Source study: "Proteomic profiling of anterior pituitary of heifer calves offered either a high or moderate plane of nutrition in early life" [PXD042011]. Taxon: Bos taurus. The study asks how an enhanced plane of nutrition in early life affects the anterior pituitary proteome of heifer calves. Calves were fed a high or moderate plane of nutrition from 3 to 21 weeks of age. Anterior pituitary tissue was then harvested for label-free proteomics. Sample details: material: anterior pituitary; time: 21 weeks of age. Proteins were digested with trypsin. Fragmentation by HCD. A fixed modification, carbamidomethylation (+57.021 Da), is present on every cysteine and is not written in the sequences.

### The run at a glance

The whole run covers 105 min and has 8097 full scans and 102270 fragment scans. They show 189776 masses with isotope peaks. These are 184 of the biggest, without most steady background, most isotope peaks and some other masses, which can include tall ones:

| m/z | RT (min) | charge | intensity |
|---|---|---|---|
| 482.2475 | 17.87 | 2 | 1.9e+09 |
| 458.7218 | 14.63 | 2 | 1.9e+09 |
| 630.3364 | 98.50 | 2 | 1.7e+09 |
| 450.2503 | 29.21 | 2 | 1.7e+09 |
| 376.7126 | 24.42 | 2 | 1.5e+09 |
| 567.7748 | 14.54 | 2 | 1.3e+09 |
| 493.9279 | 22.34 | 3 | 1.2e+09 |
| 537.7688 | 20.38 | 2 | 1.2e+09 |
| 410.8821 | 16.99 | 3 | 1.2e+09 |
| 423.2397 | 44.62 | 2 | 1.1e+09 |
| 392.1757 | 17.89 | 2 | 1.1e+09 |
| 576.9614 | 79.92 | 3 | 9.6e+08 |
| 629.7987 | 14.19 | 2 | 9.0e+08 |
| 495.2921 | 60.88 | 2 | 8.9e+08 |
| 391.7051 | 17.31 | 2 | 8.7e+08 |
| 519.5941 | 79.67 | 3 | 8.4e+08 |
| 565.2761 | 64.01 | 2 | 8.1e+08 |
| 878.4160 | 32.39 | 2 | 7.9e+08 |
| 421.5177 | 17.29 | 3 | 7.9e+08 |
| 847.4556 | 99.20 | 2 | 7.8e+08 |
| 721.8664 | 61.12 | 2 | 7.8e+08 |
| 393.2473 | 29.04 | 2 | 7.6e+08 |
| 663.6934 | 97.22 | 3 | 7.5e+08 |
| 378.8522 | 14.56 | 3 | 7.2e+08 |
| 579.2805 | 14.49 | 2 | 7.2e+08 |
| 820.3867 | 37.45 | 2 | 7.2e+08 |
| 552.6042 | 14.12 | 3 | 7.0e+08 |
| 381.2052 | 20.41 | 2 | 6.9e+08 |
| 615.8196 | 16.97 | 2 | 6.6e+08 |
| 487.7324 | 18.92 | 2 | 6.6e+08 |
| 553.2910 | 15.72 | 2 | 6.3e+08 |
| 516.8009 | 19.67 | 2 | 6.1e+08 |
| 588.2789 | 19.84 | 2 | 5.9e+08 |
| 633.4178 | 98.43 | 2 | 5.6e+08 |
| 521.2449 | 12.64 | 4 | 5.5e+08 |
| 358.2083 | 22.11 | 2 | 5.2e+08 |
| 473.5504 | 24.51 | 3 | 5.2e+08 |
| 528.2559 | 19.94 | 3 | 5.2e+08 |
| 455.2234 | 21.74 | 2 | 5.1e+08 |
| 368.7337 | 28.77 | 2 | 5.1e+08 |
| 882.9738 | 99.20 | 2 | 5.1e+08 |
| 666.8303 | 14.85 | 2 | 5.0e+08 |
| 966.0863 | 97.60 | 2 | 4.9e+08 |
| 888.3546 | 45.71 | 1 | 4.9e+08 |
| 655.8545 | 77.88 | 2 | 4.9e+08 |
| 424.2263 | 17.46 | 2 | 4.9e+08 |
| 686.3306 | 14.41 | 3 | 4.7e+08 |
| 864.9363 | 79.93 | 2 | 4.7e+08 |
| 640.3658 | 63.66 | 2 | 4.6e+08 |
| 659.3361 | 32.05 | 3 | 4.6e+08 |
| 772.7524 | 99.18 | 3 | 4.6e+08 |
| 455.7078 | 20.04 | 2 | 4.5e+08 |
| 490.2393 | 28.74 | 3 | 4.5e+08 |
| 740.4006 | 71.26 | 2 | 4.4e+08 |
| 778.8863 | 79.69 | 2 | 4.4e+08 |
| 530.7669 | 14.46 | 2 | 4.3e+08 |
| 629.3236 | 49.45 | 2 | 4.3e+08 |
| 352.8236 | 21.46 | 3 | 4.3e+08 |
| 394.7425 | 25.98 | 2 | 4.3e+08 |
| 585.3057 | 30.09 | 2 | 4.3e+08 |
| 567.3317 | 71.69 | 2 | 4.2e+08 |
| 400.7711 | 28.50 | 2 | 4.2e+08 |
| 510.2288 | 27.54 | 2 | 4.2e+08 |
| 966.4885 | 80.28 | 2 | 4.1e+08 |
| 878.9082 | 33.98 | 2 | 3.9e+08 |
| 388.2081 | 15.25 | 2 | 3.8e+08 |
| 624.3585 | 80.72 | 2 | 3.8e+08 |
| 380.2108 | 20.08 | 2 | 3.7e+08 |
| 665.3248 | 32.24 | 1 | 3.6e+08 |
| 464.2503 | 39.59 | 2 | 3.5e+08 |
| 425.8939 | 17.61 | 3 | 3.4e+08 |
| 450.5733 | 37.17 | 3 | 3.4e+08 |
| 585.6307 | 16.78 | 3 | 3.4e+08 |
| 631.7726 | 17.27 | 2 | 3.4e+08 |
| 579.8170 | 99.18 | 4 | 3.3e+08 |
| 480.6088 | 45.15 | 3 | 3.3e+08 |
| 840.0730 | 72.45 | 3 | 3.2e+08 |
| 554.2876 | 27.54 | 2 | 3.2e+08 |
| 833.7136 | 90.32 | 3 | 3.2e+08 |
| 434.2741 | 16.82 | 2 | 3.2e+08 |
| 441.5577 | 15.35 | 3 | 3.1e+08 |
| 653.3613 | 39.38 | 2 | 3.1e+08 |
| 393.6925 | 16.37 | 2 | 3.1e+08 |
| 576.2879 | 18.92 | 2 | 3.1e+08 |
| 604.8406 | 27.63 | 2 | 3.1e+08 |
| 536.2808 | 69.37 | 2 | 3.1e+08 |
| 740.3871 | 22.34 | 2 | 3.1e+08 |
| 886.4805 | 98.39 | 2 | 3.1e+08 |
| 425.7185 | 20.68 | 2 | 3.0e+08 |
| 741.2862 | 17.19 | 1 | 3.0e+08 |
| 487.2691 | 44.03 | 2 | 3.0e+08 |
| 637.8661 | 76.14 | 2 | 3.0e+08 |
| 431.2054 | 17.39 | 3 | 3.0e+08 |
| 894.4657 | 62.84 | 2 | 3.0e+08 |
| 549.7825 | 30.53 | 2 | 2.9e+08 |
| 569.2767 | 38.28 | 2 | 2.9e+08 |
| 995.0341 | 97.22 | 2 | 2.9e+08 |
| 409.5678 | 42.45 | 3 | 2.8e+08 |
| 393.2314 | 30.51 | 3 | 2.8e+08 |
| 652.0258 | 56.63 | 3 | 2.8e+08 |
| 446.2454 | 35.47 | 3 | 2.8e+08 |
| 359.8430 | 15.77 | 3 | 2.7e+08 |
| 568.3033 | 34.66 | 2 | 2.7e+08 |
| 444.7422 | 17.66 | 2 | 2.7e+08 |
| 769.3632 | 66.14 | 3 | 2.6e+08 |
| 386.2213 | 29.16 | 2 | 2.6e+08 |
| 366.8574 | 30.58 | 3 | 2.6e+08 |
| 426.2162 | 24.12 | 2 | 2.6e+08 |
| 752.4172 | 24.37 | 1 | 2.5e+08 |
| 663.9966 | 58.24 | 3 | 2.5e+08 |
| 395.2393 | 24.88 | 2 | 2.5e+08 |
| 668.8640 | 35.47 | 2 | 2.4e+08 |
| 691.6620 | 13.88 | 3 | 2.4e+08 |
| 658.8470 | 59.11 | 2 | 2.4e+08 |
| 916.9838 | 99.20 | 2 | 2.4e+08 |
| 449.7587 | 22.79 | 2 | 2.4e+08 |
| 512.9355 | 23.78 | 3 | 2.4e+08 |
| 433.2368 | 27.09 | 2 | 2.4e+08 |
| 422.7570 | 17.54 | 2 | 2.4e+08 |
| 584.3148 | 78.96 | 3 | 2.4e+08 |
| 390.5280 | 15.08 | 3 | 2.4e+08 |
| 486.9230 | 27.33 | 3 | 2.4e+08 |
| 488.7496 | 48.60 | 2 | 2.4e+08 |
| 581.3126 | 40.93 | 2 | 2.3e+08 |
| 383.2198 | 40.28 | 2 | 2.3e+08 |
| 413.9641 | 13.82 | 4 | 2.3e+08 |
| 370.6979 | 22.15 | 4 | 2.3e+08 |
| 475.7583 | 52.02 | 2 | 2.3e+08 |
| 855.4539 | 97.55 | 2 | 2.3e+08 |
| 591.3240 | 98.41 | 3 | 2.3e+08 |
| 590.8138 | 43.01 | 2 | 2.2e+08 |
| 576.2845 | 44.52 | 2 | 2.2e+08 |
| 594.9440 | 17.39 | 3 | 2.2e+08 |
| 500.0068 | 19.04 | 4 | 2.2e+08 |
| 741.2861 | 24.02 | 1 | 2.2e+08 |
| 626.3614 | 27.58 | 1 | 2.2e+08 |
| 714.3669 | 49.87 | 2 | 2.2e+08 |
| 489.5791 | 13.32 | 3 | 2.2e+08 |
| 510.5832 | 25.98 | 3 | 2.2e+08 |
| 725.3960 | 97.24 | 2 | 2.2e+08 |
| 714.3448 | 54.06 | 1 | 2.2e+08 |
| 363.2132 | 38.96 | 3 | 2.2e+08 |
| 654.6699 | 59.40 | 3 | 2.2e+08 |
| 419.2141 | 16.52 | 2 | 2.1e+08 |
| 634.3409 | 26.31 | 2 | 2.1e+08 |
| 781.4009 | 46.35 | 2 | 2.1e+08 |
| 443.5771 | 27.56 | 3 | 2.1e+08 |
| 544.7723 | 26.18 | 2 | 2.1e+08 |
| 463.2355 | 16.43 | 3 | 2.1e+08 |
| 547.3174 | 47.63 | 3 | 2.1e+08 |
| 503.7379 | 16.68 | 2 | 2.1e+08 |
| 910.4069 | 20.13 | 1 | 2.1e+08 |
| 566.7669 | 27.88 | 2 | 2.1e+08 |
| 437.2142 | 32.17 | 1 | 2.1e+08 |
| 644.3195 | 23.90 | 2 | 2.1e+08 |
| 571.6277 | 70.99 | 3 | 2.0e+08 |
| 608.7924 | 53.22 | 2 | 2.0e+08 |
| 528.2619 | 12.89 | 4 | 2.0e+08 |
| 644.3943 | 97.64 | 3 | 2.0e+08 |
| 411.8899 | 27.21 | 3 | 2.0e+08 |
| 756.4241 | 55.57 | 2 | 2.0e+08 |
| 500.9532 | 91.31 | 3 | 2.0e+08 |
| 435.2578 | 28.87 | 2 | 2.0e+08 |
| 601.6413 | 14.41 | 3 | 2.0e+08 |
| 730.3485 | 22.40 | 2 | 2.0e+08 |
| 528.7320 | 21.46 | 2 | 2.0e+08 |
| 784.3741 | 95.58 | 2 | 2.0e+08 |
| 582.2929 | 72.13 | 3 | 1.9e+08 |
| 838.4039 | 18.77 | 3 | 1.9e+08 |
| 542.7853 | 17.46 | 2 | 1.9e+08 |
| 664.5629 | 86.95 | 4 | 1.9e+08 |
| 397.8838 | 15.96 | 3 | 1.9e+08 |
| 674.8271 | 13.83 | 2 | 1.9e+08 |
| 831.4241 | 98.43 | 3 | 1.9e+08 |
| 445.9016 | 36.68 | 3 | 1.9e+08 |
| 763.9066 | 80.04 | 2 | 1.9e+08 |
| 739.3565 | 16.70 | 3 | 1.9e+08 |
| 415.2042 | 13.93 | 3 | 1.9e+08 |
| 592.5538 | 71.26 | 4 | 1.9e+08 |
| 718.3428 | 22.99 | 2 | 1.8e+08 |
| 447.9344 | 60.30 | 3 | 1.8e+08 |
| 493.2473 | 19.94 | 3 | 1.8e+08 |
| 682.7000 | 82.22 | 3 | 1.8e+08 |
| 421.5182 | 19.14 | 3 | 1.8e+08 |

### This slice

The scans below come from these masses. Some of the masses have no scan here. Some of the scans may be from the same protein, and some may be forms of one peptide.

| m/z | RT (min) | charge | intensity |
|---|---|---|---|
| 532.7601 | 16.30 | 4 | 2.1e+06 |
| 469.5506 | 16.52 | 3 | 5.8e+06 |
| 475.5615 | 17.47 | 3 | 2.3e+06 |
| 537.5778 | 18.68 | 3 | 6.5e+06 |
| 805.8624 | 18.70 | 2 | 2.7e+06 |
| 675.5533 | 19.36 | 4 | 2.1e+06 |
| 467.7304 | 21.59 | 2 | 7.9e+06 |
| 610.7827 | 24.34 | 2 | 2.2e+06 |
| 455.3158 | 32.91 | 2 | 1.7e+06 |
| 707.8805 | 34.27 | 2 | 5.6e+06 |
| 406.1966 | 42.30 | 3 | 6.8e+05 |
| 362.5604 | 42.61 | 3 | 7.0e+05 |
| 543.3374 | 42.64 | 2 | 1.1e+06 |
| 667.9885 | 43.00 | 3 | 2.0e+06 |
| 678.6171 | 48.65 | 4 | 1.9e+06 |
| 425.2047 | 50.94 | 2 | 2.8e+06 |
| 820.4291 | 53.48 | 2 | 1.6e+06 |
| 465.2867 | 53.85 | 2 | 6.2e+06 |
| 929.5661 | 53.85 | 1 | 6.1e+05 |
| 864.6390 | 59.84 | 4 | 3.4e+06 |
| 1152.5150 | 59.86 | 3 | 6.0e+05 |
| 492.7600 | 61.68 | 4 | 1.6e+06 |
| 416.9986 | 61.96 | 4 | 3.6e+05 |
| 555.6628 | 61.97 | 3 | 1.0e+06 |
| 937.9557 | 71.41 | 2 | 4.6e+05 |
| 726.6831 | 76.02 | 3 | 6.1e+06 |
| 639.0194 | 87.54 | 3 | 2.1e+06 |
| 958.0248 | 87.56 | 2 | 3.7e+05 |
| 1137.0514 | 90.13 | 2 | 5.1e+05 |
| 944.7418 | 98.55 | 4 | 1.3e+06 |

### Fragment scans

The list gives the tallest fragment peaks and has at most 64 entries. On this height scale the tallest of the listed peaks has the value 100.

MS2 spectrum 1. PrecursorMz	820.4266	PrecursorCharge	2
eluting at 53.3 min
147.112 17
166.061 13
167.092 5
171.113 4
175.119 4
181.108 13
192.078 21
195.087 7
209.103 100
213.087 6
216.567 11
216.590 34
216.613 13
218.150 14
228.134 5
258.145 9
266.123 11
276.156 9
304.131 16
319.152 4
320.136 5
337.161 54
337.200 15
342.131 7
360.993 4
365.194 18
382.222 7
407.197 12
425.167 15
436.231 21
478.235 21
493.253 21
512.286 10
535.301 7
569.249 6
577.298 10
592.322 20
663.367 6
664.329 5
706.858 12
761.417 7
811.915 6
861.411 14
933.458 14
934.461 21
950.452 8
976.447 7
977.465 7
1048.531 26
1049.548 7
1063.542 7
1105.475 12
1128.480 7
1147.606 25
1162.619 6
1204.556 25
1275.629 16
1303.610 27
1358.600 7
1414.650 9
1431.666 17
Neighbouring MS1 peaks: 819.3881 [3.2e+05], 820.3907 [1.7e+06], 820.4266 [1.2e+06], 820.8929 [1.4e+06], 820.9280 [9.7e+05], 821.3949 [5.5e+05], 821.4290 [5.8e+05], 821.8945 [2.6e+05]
Best hit: GLGHQVATDALVAMEK (secure)
Source protein: RNA-splicing ligase RtcB homolog (RTCB, Q5E9T9)
Assigned peaks: 1048.531 y10; 1147.606 y11; 478.235 y4; 493.253 b5; 436.231 internal-LGHQ; 592.322 b6; 365.194 b4; 147.112 y1; 337.200 a4; 933.458 b10-17; 861.411 b9-18; 407.197 y3; 706.858 y13^2+; 577.298 y5; 276.156 y2; 258.145 y2-18; 950.452 b10; 761.417 y7; 1063.542 b11; 663.367 b7; 1162.619 b12; 811.915 precursor-17^2+; 228.134 b3; 171.113 b2

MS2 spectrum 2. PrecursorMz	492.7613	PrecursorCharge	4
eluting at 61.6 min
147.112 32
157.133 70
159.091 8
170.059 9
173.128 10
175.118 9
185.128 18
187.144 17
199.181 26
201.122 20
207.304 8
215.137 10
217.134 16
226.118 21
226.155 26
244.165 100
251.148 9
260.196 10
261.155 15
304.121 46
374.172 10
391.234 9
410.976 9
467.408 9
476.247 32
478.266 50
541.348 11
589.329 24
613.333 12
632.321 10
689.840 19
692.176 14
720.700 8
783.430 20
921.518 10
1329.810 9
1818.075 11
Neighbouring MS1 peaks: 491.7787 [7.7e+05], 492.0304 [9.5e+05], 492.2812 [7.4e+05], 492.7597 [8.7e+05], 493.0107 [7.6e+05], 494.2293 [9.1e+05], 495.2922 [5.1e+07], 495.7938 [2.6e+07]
Best hit: none found

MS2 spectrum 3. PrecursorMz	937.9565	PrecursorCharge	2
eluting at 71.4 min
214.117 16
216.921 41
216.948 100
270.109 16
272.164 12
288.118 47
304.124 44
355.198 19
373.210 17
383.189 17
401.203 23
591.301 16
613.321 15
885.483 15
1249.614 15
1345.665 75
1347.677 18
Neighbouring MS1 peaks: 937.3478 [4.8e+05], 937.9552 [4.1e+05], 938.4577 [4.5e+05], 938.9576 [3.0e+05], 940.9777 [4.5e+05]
Best hit: ESALEPMNGEIIDDTLK (probable)
Source protein: Family with sequence similarity 169 member A (FAM169A, A0A3Q1LX85)
Assigned peaks: 1345.665 y12; 288.118 b3; 401.203 b4; 383.189 b4-18; 373.210 a4; 270.109 b3-18; 591.301 y5

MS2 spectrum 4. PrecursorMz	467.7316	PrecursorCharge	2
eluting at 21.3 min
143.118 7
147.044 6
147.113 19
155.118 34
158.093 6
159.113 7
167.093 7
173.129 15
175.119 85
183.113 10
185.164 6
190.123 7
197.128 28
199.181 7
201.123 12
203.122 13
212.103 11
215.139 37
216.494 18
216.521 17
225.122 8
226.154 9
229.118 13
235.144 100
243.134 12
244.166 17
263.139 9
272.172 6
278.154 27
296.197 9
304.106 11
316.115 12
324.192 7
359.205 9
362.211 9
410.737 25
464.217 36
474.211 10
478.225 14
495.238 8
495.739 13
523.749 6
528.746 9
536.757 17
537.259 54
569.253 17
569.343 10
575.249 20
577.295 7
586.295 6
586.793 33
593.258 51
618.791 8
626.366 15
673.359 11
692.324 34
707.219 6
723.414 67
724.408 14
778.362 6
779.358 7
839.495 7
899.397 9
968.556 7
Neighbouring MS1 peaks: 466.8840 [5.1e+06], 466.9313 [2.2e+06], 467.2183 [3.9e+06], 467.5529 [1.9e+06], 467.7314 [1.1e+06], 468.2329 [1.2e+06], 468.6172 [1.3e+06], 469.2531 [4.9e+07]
Best hit: ELVEGEMK (secure)
Source protein: Scaffold attachment factor B (SAFB, A0AAF6DM79)
Assigned peaks: 593.258 y5; 215.139 a2; 464.217 y4; 692.324 y6; 278.154 y2; 575.249 y5-18; 147.113 y1; 243.134 b2; 316.115 internal-EGE; 225.122 b2-18; 324.192 b3-18

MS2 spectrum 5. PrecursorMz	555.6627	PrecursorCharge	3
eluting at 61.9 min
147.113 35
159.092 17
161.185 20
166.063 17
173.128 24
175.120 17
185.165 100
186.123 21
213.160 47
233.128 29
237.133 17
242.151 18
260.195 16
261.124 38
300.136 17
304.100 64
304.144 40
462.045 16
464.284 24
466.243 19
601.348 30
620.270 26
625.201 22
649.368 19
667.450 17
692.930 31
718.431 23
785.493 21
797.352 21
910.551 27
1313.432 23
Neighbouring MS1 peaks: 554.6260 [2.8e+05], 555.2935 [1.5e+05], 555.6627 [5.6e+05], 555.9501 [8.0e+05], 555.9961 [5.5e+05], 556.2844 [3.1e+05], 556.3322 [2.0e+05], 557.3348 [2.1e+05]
Best hit: VLLGKDEPLVHVFAK (probable)
Source protein: Proteasome assembly chaperone 3 (PSMG3, Q2NKS3)
Assigned peaks: 185.165 a2; 213.160 b2; 147.113 y1; 601.348 y5; 910.551 y8; 464.284 y4

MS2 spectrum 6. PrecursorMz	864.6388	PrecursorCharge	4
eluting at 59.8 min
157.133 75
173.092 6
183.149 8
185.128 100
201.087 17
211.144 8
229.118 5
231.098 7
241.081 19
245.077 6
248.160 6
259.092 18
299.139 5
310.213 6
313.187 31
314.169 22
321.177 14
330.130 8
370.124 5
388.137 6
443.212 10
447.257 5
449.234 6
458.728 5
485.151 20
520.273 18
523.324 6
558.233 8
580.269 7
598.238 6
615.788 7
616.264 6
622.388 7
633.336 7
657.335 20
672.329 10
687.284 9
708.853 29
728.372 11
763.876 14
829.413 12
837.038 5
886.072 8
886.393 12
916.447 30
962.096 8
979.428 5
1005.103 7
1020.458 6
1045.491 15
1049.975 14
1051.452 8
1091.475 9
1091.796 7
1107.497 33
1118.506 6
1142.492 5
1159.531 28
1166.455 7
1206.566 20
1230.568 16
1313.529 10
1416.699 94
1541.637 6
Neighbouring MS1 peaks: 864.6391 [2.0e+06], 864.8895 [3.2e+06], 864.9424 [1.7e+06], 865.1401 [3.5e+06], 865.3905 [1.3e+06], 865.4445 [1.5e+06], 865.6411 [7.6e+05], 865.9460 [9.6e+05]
Best hit: LAEEEDLFDSAHPEEGDLDLANESTAHAQSSK (secure)
Source protein: Scaffold attachment factor B (SAFB, A0AAF6DM79)
Assigned peaks: 185.128 b2; 157.133 a2; 916.447 y9; 1159.531 y11; 314.169 b3; 657.335 y6; 241.081 internal-EE-18; 520.273 y5; 259.092 internal-EE; 201.087 internal-AE; 1230.568 y12; 1045.491 y10; 1049.975 y20^2+; 321.177 y3; 829.413 y8; 728.372 y7; 672.329 y13^2+; 443.212 b4; 687.284 b6; 886.072 y25^3+; 330.130 internal-AEE; 962.096 y27^3+; 580.269 y11^2+; 615.788 y12^2+; 1005.103 y28^3+; 231.098 internal-EE-28; 449.234 y4; 173.092 internal-TA; 245.077 internal-ED; 388.137 internal-EEE; 1118.506 y21^2+; 229.118 internal-DL; 1142.492 y11-17; 979.428 b27^3+; 458.728 y9^2+; 370.124 internal-EEE-18; 837.038 y24^3+
Probable second peptide in the scan: ALQPIVSEEEWAQTK [z=2] - 248.160 y2; 313.187 b3; 447.257 y4; 523.324 b5; 622.388 b6; 633.336 y5; 1020.458 y8; 1107.497 y9; 1206.566 y10; 1416.699 y12

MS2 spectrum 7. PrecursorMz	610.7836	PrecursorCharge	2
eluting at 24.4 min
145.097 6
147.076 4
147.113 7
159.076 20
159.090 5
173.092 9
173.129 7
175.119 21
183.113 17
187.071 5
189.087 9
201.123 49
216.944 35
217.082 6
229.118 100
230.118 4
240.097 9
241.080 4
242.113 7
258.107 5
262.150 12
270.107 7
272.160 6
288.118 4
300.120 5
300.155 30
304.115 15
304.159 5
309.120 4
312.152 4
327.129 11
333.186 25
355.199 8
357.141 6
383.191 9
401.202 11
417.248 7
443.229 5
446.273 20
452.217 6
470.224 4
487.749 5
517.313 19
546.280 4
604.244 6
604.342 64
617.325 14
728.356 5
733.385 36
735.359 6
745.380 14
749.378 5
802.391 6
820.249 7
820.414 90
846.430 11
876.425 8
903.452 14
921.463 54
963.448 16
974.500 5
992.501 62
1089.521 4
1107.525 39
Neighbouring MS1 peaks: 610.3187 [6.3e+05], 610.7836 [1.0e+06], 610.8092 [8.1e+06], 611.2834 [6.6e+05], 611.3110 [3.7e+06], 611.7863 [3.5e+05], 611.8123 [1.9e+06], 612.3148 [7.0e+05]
Best hit: EQSMQAELER (probable)
Source protein: Scaffold attachment factor B (SAFB, A0AAF6DM79)
Assigned peaks: 175.119 y1; 963.448 y8; 745.380 y6; 617.325 y5; 327.129 b3-18; 240.097 b2-18; 876.425 y7; 417.248 y3; 604.244 b5; 728.356 y6-17; 304.159 y2; 258.107 b2; 546.280 y4; 241.080 b2-17
Probable second peptide in the scan: IDATSESALASR [z=2] - 229.118 b2; 262.150 y2; 300.155 b3; 333.186 y3; 401.202 b4; 446.273 y4; 604.342 y6; 733.385 y7; 820.414 y8; 921.463 y9; 992.501 y10; 1107.525 y11

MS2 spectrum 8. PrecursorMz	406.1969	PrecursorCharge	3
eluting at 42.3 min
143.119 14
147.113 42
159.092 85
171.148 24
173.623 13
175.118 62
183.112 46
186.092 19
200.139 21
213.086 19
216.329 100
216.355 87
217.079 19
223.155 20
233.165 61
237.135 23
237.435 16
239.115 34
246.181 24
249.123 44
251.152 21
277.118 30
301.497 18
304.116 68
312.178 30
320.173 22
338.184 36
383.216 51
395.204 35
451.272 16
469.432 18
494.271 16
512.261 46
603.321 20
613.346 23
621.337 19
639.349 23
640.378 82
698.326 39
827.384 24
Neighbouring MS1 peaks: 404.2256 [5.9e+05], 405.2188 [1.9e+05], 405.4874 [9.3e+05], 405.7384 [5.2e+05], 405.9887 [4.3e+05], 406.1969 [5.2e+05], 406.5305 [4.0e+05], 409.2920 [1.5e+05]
Best hit: LFEEWEAHR (secure)
Source protein: Transcription factor 25 (TCF25, F1MYH7)
Assigned peaks: 159.092 W immonium; 175.118 y1; 233.165 a2; 383.216 y3; 512.261 y4; 698.326 y5; 312.178 y2; 827.384 y6

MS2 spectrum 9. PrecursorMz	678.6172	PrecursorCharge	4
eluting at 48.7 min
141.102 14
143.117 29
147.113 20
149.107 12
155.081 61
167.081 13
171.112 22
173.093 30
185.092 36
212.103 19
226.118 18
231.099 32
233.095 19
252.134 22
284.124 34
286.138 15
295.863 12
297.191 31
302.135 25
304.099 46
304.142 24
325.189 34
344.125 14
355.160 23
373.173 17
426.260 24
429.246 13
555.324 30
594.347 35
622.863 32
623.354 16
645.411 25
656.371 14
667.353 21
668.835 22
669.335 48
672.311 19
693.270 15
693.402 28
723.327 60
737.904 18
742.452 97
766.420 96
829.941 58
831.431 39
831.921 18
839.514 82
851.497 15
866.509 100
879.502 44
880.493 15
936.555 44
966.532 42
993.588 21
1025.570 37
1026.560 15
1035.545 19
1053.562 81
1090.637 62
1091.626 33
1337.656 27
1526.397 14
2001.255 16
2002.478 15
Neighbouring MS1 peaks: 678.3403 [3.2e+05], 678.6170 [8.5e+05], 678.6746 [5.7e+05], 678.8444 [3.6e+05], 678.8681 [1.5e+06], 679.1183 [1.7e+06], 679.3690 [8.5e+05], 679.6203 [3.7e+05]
Best hit: VADRLPNLSSPSTEGPPGPPPGTALRK (secure)
Source protein: Target of myb1 membrane trafficking protein (TOM1, A0A3Q1MAL1)
Assigned peaks: 742.452 y7; 766.420 b7; 839.514 y8; 1053.562 b10; 1090.637 y11; 155.081 internal-GP; 829.941 y17^2+; 936.555 y9; 879.502 b8; 966.532 b9; 1025.570 a10; 185.092 internal-SP; 594.347 y12^2+; 284.124 internal-EGP; 325.189 internal-LPN; 622.863 y13^2+; 231.099 internal-TE; 173.093 internal-TA; 555.324 b5; 143.117 a2; 645.411 y6; 171.112 b2; 252.134 internal-GPP; 993.588 y10; 147.113 y1; 212.103 internal-PN; 1035.545 b10-18; 737.904 y15^2+; 373.173 internal-SPST; 286.138 b3; 167.081 internal-SP-18

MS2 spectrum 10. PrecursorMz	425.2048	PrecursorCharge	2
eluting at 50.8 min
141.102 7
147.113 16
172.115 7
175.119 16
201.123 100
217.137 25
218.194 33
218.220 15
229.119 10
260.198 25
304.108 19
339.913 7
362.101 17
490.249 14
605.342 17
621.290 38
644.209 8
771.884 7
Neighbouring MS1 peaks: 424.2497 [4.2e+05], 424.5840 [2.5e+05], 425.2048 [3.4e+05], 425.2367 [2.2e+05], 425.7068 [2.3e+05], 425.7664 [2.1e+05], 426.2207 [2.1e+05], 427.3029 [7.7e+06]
Best hit: DLMDDLK (favoured)
Source protein: Annexin A4 (ANXA4, P13214), if the peptide is right
Assigned peaks: 201.123 a2; 621.290 y5; 260.198 y2; 362.101 internal-MDD; 147.113 y1; 490.249 y4; 229.119 b2

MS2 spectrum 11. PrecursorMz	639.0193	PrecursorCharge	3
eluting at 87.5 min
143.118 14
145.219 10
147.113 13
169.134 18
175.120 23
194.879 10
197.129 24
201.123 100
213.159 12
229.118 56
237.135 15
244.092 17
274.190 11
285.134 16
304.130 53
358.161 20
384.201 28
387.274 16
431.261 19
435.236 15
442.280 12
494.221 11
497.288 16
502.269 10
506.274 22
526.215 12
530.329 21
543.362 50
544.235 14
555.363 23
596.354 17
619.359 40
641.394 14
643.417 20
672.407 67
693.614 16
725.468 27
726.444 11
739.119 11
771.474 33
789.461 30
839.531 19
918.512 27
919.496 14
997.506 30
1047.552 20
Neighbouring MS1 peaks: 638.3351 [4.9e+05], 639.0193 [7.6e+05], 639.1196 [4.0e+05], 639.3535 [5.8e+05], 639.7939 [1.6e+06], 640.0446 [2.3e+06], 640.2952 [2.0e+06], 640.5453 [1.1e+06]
Best hit: FHVLVASQDFVEGVLVR (secure)
Source protein: Target of myb1 membrane trafficking protein (TOM1, A0A3Q1MAL1)
Assigned peaks: 672.407 y6; 543.362 y5; 771.474 y7; 997.506 b9; 384.201 b3; 175.120 y1; 596.354 b5; 387.274 y3; 497.288 b4; 285.134 b2; 274.190 y2

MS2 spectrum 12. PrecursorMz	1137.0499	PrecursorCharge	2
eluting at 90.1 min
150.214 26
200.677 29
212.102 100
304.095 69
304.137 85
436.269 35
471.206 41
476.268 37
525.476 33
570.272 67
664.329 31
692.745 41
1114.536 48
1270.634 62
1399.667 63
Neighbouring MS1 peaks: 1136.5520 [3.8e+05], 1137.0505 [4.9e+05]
Best hit: GFVPNMQVEGVFYVNDSLEK isolated at M+1 (uncertain)
Source protein: RNA-splicing ligase RtcB homolog (RTCB, Q5E9T9), if the peptide is right
Assigned peaks: 570.272 internal-PNMQV; 1399.667 y12; 1270.634 y11; 1114.536 y9; 476.268 y4

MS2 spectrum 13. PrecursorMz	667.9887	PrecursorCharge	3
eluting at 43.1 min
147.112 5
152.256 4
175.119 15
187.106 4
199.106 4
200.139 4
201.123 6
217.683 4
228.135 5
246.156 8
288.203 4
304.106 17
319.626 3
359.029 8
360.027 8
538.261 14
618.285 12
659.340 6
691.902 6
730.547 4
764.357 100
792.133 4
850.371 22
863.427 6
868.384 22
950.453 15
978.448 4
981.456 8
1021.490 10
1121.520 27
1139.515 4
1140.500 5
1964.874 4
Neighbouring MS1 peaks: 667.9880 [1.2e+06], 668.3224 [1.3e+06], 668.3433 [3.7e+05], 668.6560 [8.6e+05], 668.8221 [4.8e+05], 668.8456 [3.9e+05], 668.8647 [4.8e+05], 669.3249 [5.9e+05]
Best hit: RSTSGEYSLASVPEYEAR (secure)
Source protein: Family with sequence similarity 169 member A (FAM169A, A0A3Q1LX85)
Assigned peaks: 764.357 y6; 1121.520 b11-18; 868.384 b8; 850.371 b8-18; 950.453 y8; 175.119 y1; 538.261 y4; 618.285 b6; 1021.490 y9; 981.456 b9; 246.156 y2; 863.427 y7; 201.123 internal-SL; 1139.515 b11; 187.106 internal-SV

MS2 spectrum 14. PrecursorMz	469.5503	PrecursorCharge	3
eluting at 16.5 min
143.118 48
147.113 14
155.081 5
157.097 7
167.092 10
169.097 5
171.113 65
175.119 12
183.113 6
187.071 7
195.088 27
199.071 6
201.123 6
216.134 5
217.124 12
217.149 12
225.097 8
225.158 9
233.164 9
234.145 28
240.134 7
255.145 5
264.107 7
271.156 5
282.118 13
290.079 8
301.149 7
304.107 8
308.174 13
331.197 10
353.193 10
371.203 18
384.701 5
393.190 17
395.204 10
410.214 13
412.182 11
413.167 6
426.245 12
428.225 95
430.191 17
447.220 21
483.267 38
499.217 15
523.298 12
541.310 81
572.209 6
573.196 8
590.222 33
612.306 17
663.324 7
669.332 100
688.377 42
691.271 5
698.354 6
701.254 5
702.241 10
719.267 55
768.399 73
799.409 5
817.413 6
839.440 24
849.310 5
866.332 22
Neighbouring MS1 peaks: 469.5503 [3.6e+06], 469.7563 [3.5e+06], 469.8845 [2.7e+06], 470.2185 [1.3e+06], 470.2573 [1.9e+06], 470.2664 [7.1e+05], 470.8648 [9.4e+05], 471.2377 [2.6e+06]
Best hit: KGDECEFLGHSK (secure)
Source protein: Elongation factor Tu, mitochondrial (TUFM, P49410)
Assigned peaks: 428.225 y4; 541.310 y5; 171.113 internal-LG; 719.267 b6; 143.118 internal-LG-28; 688.377 y6; 590.222 b5; 234.145 y2; 195.088 internal-GH; 866.332 b7; 447.220 internal-EFLG; 371.203 y3; 430.191 b4; 147.113 y1; 282.118 internal-GHS; 410.214 y4-18; 308.174 internal-LGH; 523.298 y5-18; 412.182 b4-18; 702.241 b6-17; 395.204 internal-LGHS; 167.092 internal-GH-28; 353.193 y3-18; 290.079 internal-EC; 573.196 b5-17; 225.097 internal-HS; 301.149 b3; 264.107 internal-GHS-18; 413.167 b4-17; 817.413 y7; 572.209 b5-18; 701.254 b6-18; 691.271 a6; 169.097 b2-17; 799.409 y7-18; 216.134 y2-18; 849.310 b7-17; 271.156 y5^2+

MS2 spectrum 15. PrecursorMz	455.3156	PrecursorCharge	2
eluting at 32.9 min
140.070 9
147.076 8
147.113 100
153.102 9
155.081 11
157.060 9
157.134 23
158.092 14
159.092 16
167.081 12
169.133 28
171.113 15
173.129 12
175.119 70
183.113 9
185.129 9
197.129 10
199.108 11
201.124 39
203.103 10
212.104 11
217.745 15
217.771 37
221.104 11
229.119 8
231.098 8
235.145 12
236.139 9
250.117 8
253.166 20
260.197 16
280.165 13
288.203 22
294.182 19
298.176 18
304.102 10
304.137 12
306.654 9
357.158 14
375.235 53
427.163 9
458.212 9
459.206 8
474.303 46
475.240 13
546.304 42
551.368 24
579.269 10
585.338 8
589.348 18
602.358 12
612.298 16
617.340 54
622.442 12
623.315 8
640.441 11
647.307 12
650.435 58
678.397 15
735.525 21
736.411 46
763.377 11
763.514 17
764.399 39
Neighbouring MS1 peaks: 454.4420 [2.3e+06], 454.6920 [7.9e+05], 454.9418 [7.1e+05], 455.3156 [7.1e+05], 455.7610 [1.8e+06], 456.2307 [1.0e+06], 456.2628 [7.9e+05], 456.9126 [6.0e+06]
Best hit: LRPIAVIK (uncertain)
Source protein: RNA-splicing ligase RtcB homolog (RTCB, Q5E9T9), if the peptide is right
Assigned peaks: 147.113 y1; 650.435 b6; 551.368 b5; 735.525 a7; 253.166 b2-17; 763.514 b7; 260.197 y2; 622.442 a6; 640.441 y6

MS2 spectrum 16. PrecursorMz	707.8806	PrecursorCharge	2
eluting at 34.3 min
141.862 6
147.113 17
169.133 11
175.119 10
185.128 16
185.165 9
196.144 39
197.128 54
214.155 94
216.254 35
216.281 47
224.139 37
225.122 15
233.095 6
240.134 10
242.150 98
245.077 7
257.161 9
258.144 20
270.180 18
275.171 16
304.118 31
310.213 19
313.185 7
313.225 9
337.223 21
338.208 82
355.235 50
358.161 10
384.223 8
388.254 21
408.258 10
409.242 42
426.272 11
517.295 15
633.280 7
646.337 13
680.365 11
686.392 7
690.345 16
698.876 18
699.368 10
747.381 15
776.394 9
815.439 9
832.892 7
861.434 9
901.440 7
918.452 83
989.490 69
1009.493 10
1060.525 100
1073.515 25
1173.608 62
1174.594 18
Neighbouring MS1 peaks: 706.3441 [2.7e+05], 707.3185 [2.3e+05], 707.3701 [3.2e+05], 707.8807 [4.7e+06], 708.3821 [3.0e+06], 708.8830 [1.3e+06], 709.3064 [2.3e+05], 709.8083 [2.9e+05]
Best hit: QLIAAGNTEELQK (secure)
Source protein: PGM2 protein (PGM2, A6QQ11)
Assigned peaks: 1060.525 y10; 242.150 b2; 214.155 a2; 918.452 y8; 338.208 b3-17; 989.490 y9; 1173.608 y11; 355.235 b3; 409.242 b4-17; 224.139 b2-18; 337.223 b3-18; 388.254 y3; 258.144 y2-17; 698.876 precursor-18^2+; 147.113 y1; 185.128 internal-IA; 275.171 y2; 225.122 b2-17; 747.381 y6; 517.295 y4; 646.337 y5; 426.272 b4; 408.258 b4-18; 1009.493 b10-18; 699.368 precursor-17^2+; 257.161 y2-18; 861.434 y7; 313.185 internal-IAAG

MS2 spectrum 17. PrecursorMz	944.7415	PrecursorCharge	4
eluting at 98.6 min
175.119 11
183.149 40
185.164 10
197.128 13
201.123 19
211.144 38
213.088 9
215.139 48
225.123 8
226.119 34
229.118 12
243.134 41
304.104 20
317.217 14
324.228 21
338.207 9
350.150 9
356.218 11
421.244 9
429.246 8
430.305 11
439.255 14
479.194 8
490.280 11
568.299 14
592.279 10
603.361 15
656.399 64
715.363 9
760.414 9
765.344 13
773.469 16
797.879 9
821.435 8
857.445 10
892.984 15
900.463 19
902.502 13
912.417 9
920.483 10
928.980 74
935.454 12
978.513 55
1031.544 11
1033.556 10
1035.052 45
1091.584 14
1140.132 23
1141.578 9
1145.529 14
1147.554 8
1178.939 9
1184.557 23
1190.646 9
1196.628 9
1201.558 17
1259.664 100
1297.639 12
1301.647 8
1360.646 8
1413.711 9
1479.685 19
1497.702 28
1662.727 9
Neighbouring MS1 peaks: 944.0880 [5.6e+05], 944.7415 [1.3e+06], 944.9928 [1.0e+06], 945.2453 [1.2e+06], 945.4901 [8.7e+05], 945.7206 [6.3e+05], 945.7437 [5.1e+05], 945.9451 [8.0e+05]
Best hit: ELLTEFGYKGEETPIIVGSALCALEQRDPELGLK (probable)
Source protein: Elongation factor Tu, mitochondrial (TUFM, P49410)
Assigned peaks: 928.980 y17^2+; 656.399 y6; 978.513 y18^2+; 215.139 a2; 1035.052 y19^2+; 243.134 b2; 183.149 internal-PI-28; 211.144 internal-PI; 1497.702 b13; 1140.132 y21^2+; 324.228 internal-PII; 900.463 y16^2+; 1479.685 b13-18; 317.217 y3; 568.299 b5-18; 439.255 b4-18; 1091.584 y20^2+; 935.454 b8-18; 430.305 y4; 356.218 b3; 920.483 y17-17^2+; 760.414 y21^3+; 338.207 b3-18; 715.363 b6-18; 1190.646 y22^2+; 213.088 internal-DP; 797.879 b14^2+; 225.123 b2-18; 821.435 y14^2+

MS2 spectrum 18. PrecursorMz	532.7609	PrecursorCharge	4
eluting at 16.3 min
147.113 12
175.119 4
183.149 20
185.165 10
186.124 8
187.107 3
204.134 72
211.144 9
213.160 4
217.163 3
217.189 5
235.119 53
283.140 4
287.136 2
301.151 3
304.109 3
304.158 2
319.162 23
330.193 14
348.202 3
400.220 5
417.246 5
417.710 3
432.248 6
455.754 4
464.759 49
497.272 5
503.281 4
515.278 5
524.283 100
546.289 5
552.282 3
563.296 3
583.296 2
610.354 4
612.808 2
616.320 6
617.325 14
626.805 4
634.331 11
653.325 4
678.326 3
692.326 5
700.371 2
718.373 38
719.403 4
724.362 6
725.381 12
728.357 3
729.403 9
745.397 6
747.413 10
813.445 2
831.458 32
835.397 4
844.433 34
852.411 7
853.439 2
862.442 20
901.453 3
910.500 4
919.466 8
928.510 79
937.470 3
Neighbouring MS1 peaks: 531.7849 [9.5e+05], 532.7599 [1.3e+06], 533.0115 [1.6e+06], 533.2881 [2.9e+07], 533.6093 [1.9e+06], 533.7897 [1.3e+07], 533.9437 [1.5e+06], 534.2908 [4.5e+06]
Compared with scan 7, the neutral mass is about 907.46 Da heavier. The peaks in common include scan 7's y1, y3, y4 and y5.
Best hit: LREHSEREQSMQAELER (probable)
Source protein: Scaffold attachment factor B (SAFB, A0AAF6DM79)
Assigned peaks: 617.325 y5; 546.289 y4; 692.326 b11^2+; 400.220 y3-17; 417.246 y3; 175.119 y1; 626.805 b10^2+; 728.357 y6-17; 287.136 y2-17
Probable second peptide in the scan: HPITNAIDGK [z=2] - 147.113 y1; 204.134 y2; 235.119 b2; 319.162 y3; 348.202 b3; 432.248 y4; 503.281 y5; 563.296 b5; 634.331 b6; 718.373 y7; 747.413 b7; 831.458 y8; 862.442 b8; 919.466 b9; 928.510 y9

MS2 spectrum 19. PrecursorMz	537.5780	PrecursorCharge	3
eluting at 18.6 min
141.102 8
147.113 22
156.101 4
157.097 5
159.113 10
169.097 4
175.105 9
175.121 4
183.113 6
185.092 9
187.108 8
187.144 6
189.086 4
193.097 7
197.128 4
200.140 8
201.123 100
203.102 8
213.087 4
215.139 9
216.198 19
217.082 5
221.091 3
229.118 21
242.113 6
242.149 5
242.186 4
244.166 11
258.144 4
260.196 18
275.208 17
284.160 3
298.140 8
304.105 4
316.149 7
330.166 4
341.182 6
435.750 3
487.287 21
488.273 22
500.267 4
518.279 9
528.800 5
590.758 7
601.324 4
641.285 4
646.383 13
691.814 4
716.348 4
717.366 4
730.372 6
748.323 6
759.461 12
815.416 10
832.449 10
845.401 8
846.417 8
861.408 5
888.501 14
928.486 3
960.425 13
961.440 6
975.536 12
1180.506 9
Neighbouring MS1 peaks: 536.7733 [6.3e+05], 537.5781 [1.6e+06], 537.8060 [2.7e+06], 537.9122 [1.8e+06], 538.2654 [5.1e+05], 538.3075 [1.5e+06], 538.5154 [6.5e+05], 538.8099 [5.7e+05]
Best hit: DLTTGYDDNEPDKK (secure)
Source protein: PGM2 protein (PGM2, A6QQ11)
Assigned peaks: 201.123 a2; 147.113 y1; 487.287 y4; 229.118 b2; 275.208 y2; 960.425 y8; 185.092 internal-PD-28; 215.139 internal-LT; 1180.506 y10; 187.108 y3-17^2+; 203.102 internal-TT; 845.401 y7; 193.097 internal-GY-28; 590.758 y10^2+; 341.182 internal-PDK; 187.144 internal-LT-28; 730.372 y6; 213.087 internal-PD; 641.285 y11^2+; 330.166 b3; 197.128 internal-LT-18; 221.091 internal-GY

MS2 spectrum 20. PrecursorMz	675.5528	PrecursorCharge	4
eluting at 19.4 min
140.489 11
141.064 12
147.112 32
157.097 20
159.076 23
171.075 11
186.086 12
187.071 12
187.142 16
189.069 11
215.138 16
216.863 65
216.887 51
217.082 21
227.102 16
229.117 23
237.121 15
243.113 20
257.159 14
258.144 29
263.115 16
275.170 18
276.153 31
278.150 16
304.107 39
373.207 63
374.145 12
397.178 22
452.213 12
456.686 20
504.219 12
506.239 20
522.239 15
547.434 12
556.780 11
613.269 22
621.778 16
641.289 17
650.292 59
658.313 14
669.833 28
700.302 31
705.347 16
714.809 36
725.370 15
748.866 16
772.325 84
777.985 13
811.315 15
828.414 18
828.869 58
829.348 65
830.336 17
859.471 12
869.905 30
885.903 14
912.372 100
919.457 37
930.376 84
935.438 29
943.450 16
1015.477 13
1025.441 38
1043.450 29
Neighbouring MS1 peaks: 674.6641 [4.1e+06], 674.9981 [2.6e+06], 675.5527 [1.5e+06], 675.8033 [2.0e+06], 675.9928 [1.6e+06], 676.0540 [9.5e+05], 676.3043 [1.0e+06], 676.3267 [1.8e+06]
Best hit: TSHATDSETLLDEGPSDDKGHTEEK (secure)
Source protein: Family with sequence similarity 169 member A (FAM169A, A0A3Q1LX85)
Assigned peaks: 912.372 b9-18; 772.325 y14^2+; 930.376 b9; 829.348 b8; 650.292 y12^2+; 828.869 y15^2+; 1025.441 b10-18; 714.809 y13^2+; 147.112 y1; 276.153 y2; 700.302 b7; 1043.450 b10; 258.144 y2-18; 229.117 internal-LD; 159.076 internal-EG-28; 397.178 b4; 613.269 b6; 217.082 internal-TD; 456.686 b9-18^2+; 506.239 y4; 828.414 y7; 641.289 y12-18^2+; 187.142 internal-TL-28; 943.450 y8; 215.138 internal-TL; 621.778 y11^2+; 811.315 b8-18; 522.239 b10^2+; 187.071 internal-EG; 171.075 b2-18

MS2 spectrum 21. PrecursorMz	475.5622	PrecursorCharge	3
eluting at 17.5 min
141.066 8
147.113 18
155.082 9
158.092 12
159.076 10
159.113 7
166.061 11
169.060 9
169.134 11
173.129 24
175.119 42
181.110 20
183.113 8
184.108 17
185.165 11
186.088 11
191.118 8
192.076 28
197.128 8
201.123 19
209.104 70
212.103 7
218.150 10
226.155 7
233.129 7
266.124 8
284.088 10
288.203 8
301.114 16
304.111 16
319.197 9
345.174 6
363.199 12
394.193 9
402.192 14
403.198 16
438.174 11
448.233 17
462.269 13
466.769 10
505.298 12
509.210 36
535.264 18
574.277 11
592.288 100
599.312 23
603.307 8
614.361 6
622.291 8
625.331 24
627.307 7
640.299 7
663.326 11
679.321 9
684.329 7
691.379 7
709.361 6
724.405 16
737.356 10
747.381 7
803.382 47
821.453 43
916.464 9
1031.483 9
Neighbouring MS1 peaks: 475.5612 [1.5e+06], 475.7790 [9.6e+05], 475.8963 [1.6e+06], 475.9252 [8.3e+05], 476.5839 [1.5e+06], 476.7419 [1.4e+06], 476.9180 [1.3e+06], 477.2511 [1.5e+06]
Best hit: not identified

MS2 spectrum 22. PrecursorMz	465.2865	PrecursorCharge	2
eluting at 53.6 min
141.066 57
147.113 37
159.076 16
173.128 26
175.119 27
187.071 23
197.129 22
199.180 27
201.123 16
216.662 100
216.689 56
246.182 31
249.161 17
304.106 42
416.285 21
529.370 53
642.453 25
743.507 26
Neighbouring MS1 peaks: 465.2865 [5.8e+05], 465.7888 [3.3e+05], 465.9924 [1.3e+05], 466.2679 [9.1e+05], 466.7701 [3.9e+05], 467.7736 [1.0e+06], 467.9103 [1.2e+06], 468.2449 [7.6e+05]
Best hit: ADTLLAVVK (secure)
Source protein: Scaffold attachment factor B (SAFB, A0AAF6DM79)
Assigned peaks: 529.370 y5; 147.113 y1; 246.182 y2; 743.507 y7; 642.453 y6; 187.071 b2; 416.285 y4; 159.076 a2

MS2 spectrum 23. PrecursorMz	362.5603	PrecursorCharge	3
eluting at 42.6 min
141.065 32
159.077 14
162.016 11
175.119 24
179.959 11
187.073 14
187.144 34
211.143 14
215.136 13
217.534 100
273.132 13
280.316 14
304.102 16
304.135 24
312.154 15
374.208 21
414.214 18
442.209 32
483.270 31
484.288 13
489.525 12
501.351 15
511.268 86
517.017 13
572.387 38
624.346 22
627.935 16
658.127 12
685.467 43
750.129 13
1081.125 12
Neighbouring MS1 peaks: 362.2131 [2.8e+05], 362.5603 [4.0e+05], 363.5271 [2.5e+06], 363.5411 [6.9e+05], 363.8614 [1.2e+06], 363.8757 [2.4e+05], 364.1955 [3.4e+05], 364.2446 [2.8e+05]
Compared with scan 22, this peptide measures about 156.10 Da heavier. Recurring here: scan 22's b2. Shifted by that mass: scan 22's y4 to 572.387 (y5 here), y5 to 685.467 (y6 here).
Best hit: ADTLLAVVKR (secure)
Source protein: Scaffold attachment factor B (SAFB, A0AAF6DM79)
Assigned peaks: 685.467 y6; 572.387 y5; 175.119 y1; 501.351 y4; 159.077 a2; 187.073 b2

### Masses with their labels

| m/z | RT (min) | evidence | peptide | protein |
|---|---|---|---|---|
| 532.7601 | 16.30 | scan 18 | LREHSEREQSMQAELER | SAFB |
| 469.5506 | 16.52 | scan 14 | KGDECEFLGHSK | TUFM |
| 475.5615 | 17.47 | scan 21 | no label | - |
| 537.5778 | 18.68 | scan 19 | DLTTGYDDNEPDKK | PGM2 |
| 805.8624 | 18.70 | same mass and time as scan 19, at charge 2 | DLTTGYDDNEPDKK | PGM2 |
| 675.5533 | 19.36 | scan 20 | TSHATDSETLLDEGPSDDKGHTEEK | FAM169A |
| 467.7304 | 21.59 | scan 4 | ELVEGEMK | SAFB |
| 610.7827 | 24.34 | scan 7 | EQSMQAELER | SAFB |
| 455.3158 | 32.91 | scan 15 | LRPIAVIK (uncertain) | RTCB, if the peptide is right |
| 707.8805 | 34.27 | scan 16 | QLIAAGNTEELQK | PGM2 |
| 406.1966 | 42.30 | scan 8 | LFEEWEAHR | TCF25 |
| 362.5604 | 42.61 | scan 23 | ADTLLAVVKR | SAFB |
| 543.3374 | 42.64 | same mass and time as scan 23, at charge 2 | ADTLLAVVKR | SAFB |
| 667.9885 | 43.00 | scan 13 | RSTSGEYSLASVPEYEAR | FAM169A |
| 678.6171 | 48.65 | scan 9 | VADRLPNLSSPSTEGPPGPPPGTALRK | TOM1 |
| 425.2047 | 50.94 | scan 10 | DLMDDLK (uncertain) | ANXA4, if the peptide is right |
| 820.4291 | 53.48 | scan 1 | GLGHQVATDALVAMEK | RTCB |
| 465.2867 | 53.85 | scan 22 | ADTLLAVVK | SAFB |
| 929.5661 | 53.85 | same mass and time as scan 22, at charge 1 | ADTLLAVVK | SAFB |
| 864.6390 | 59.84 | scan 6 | LAEEEDLFDSAHPEEGDLDLANESTAHAQSSK | SAFB |
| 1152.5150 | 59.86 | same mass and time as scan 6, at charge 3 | LAEEEDLFDSAHPEEGDLDLANESTAHAQSSK | SAFB |
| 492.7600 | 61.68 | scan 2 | no label | - |
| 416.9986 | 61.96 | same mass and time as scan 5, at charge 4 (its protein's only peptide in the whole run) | VLLGKDEPLVHVFAK | PSMG3 (rests on one peptide) |
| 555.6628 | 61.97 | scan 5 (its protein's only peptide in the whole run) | VLLGKDEPLVHVFAK | PSMG3 (rests on one peptide) |
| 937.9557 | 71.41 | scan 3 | ESALEPMNGEIIDDTLK | FAM169A |
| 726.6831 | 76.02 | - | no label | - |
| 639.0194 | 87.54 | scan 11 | FHVLVASQDFVEGVLVR | TOM1 |
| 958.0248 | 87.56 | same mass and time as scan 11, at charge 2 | FHVLVASQDFVEGVLVR | TOM1 |
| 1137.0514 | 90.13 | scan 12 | GFVPNMQVEGVFYVNDSLEK isolated at M+1 (uncertain) | RTCB, if the peptide is right |
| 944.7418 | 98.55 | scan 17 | ELLTEFGYKGEETPIIVGSALCALEQRDPELGLK | TUFM |

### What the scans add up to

- Scans 3, 13 and 20: 3 peptides of Family with sequence similarity 169 member A (FAM169A, A0A3Q1LX85). These scans cover residues 290-307, 436-452 and 504-528 of its 685 residues.
- Scans 4, 6, 7, 18, 22 and 23: 6 peptides of Scaffold attachment factor B (SAFB, A0AAF6DM79). These scans cover residues 223-230, 312-353 and 680-696 of its 961 residues.
- Scans 9 and 11: 2 peptides of Target of myb1 membrane trafficking protein (TOM1, A0A3Q1MAL1). These scans cover residues 85-101 and 471-497 of its 510 residues.
- Scans 14 and 17: 2 peptides of Elongation factor Tu, mitochondrial (TUFM, P49410). These scans cover residues 201-234 and 286-297 of its 452 residues.
- Scans 16 and 19: 2 peptides of PGM2 protein (PGM2, A6QQ11). These scans cover residues 52-64 and 535-548 of its 627 residues.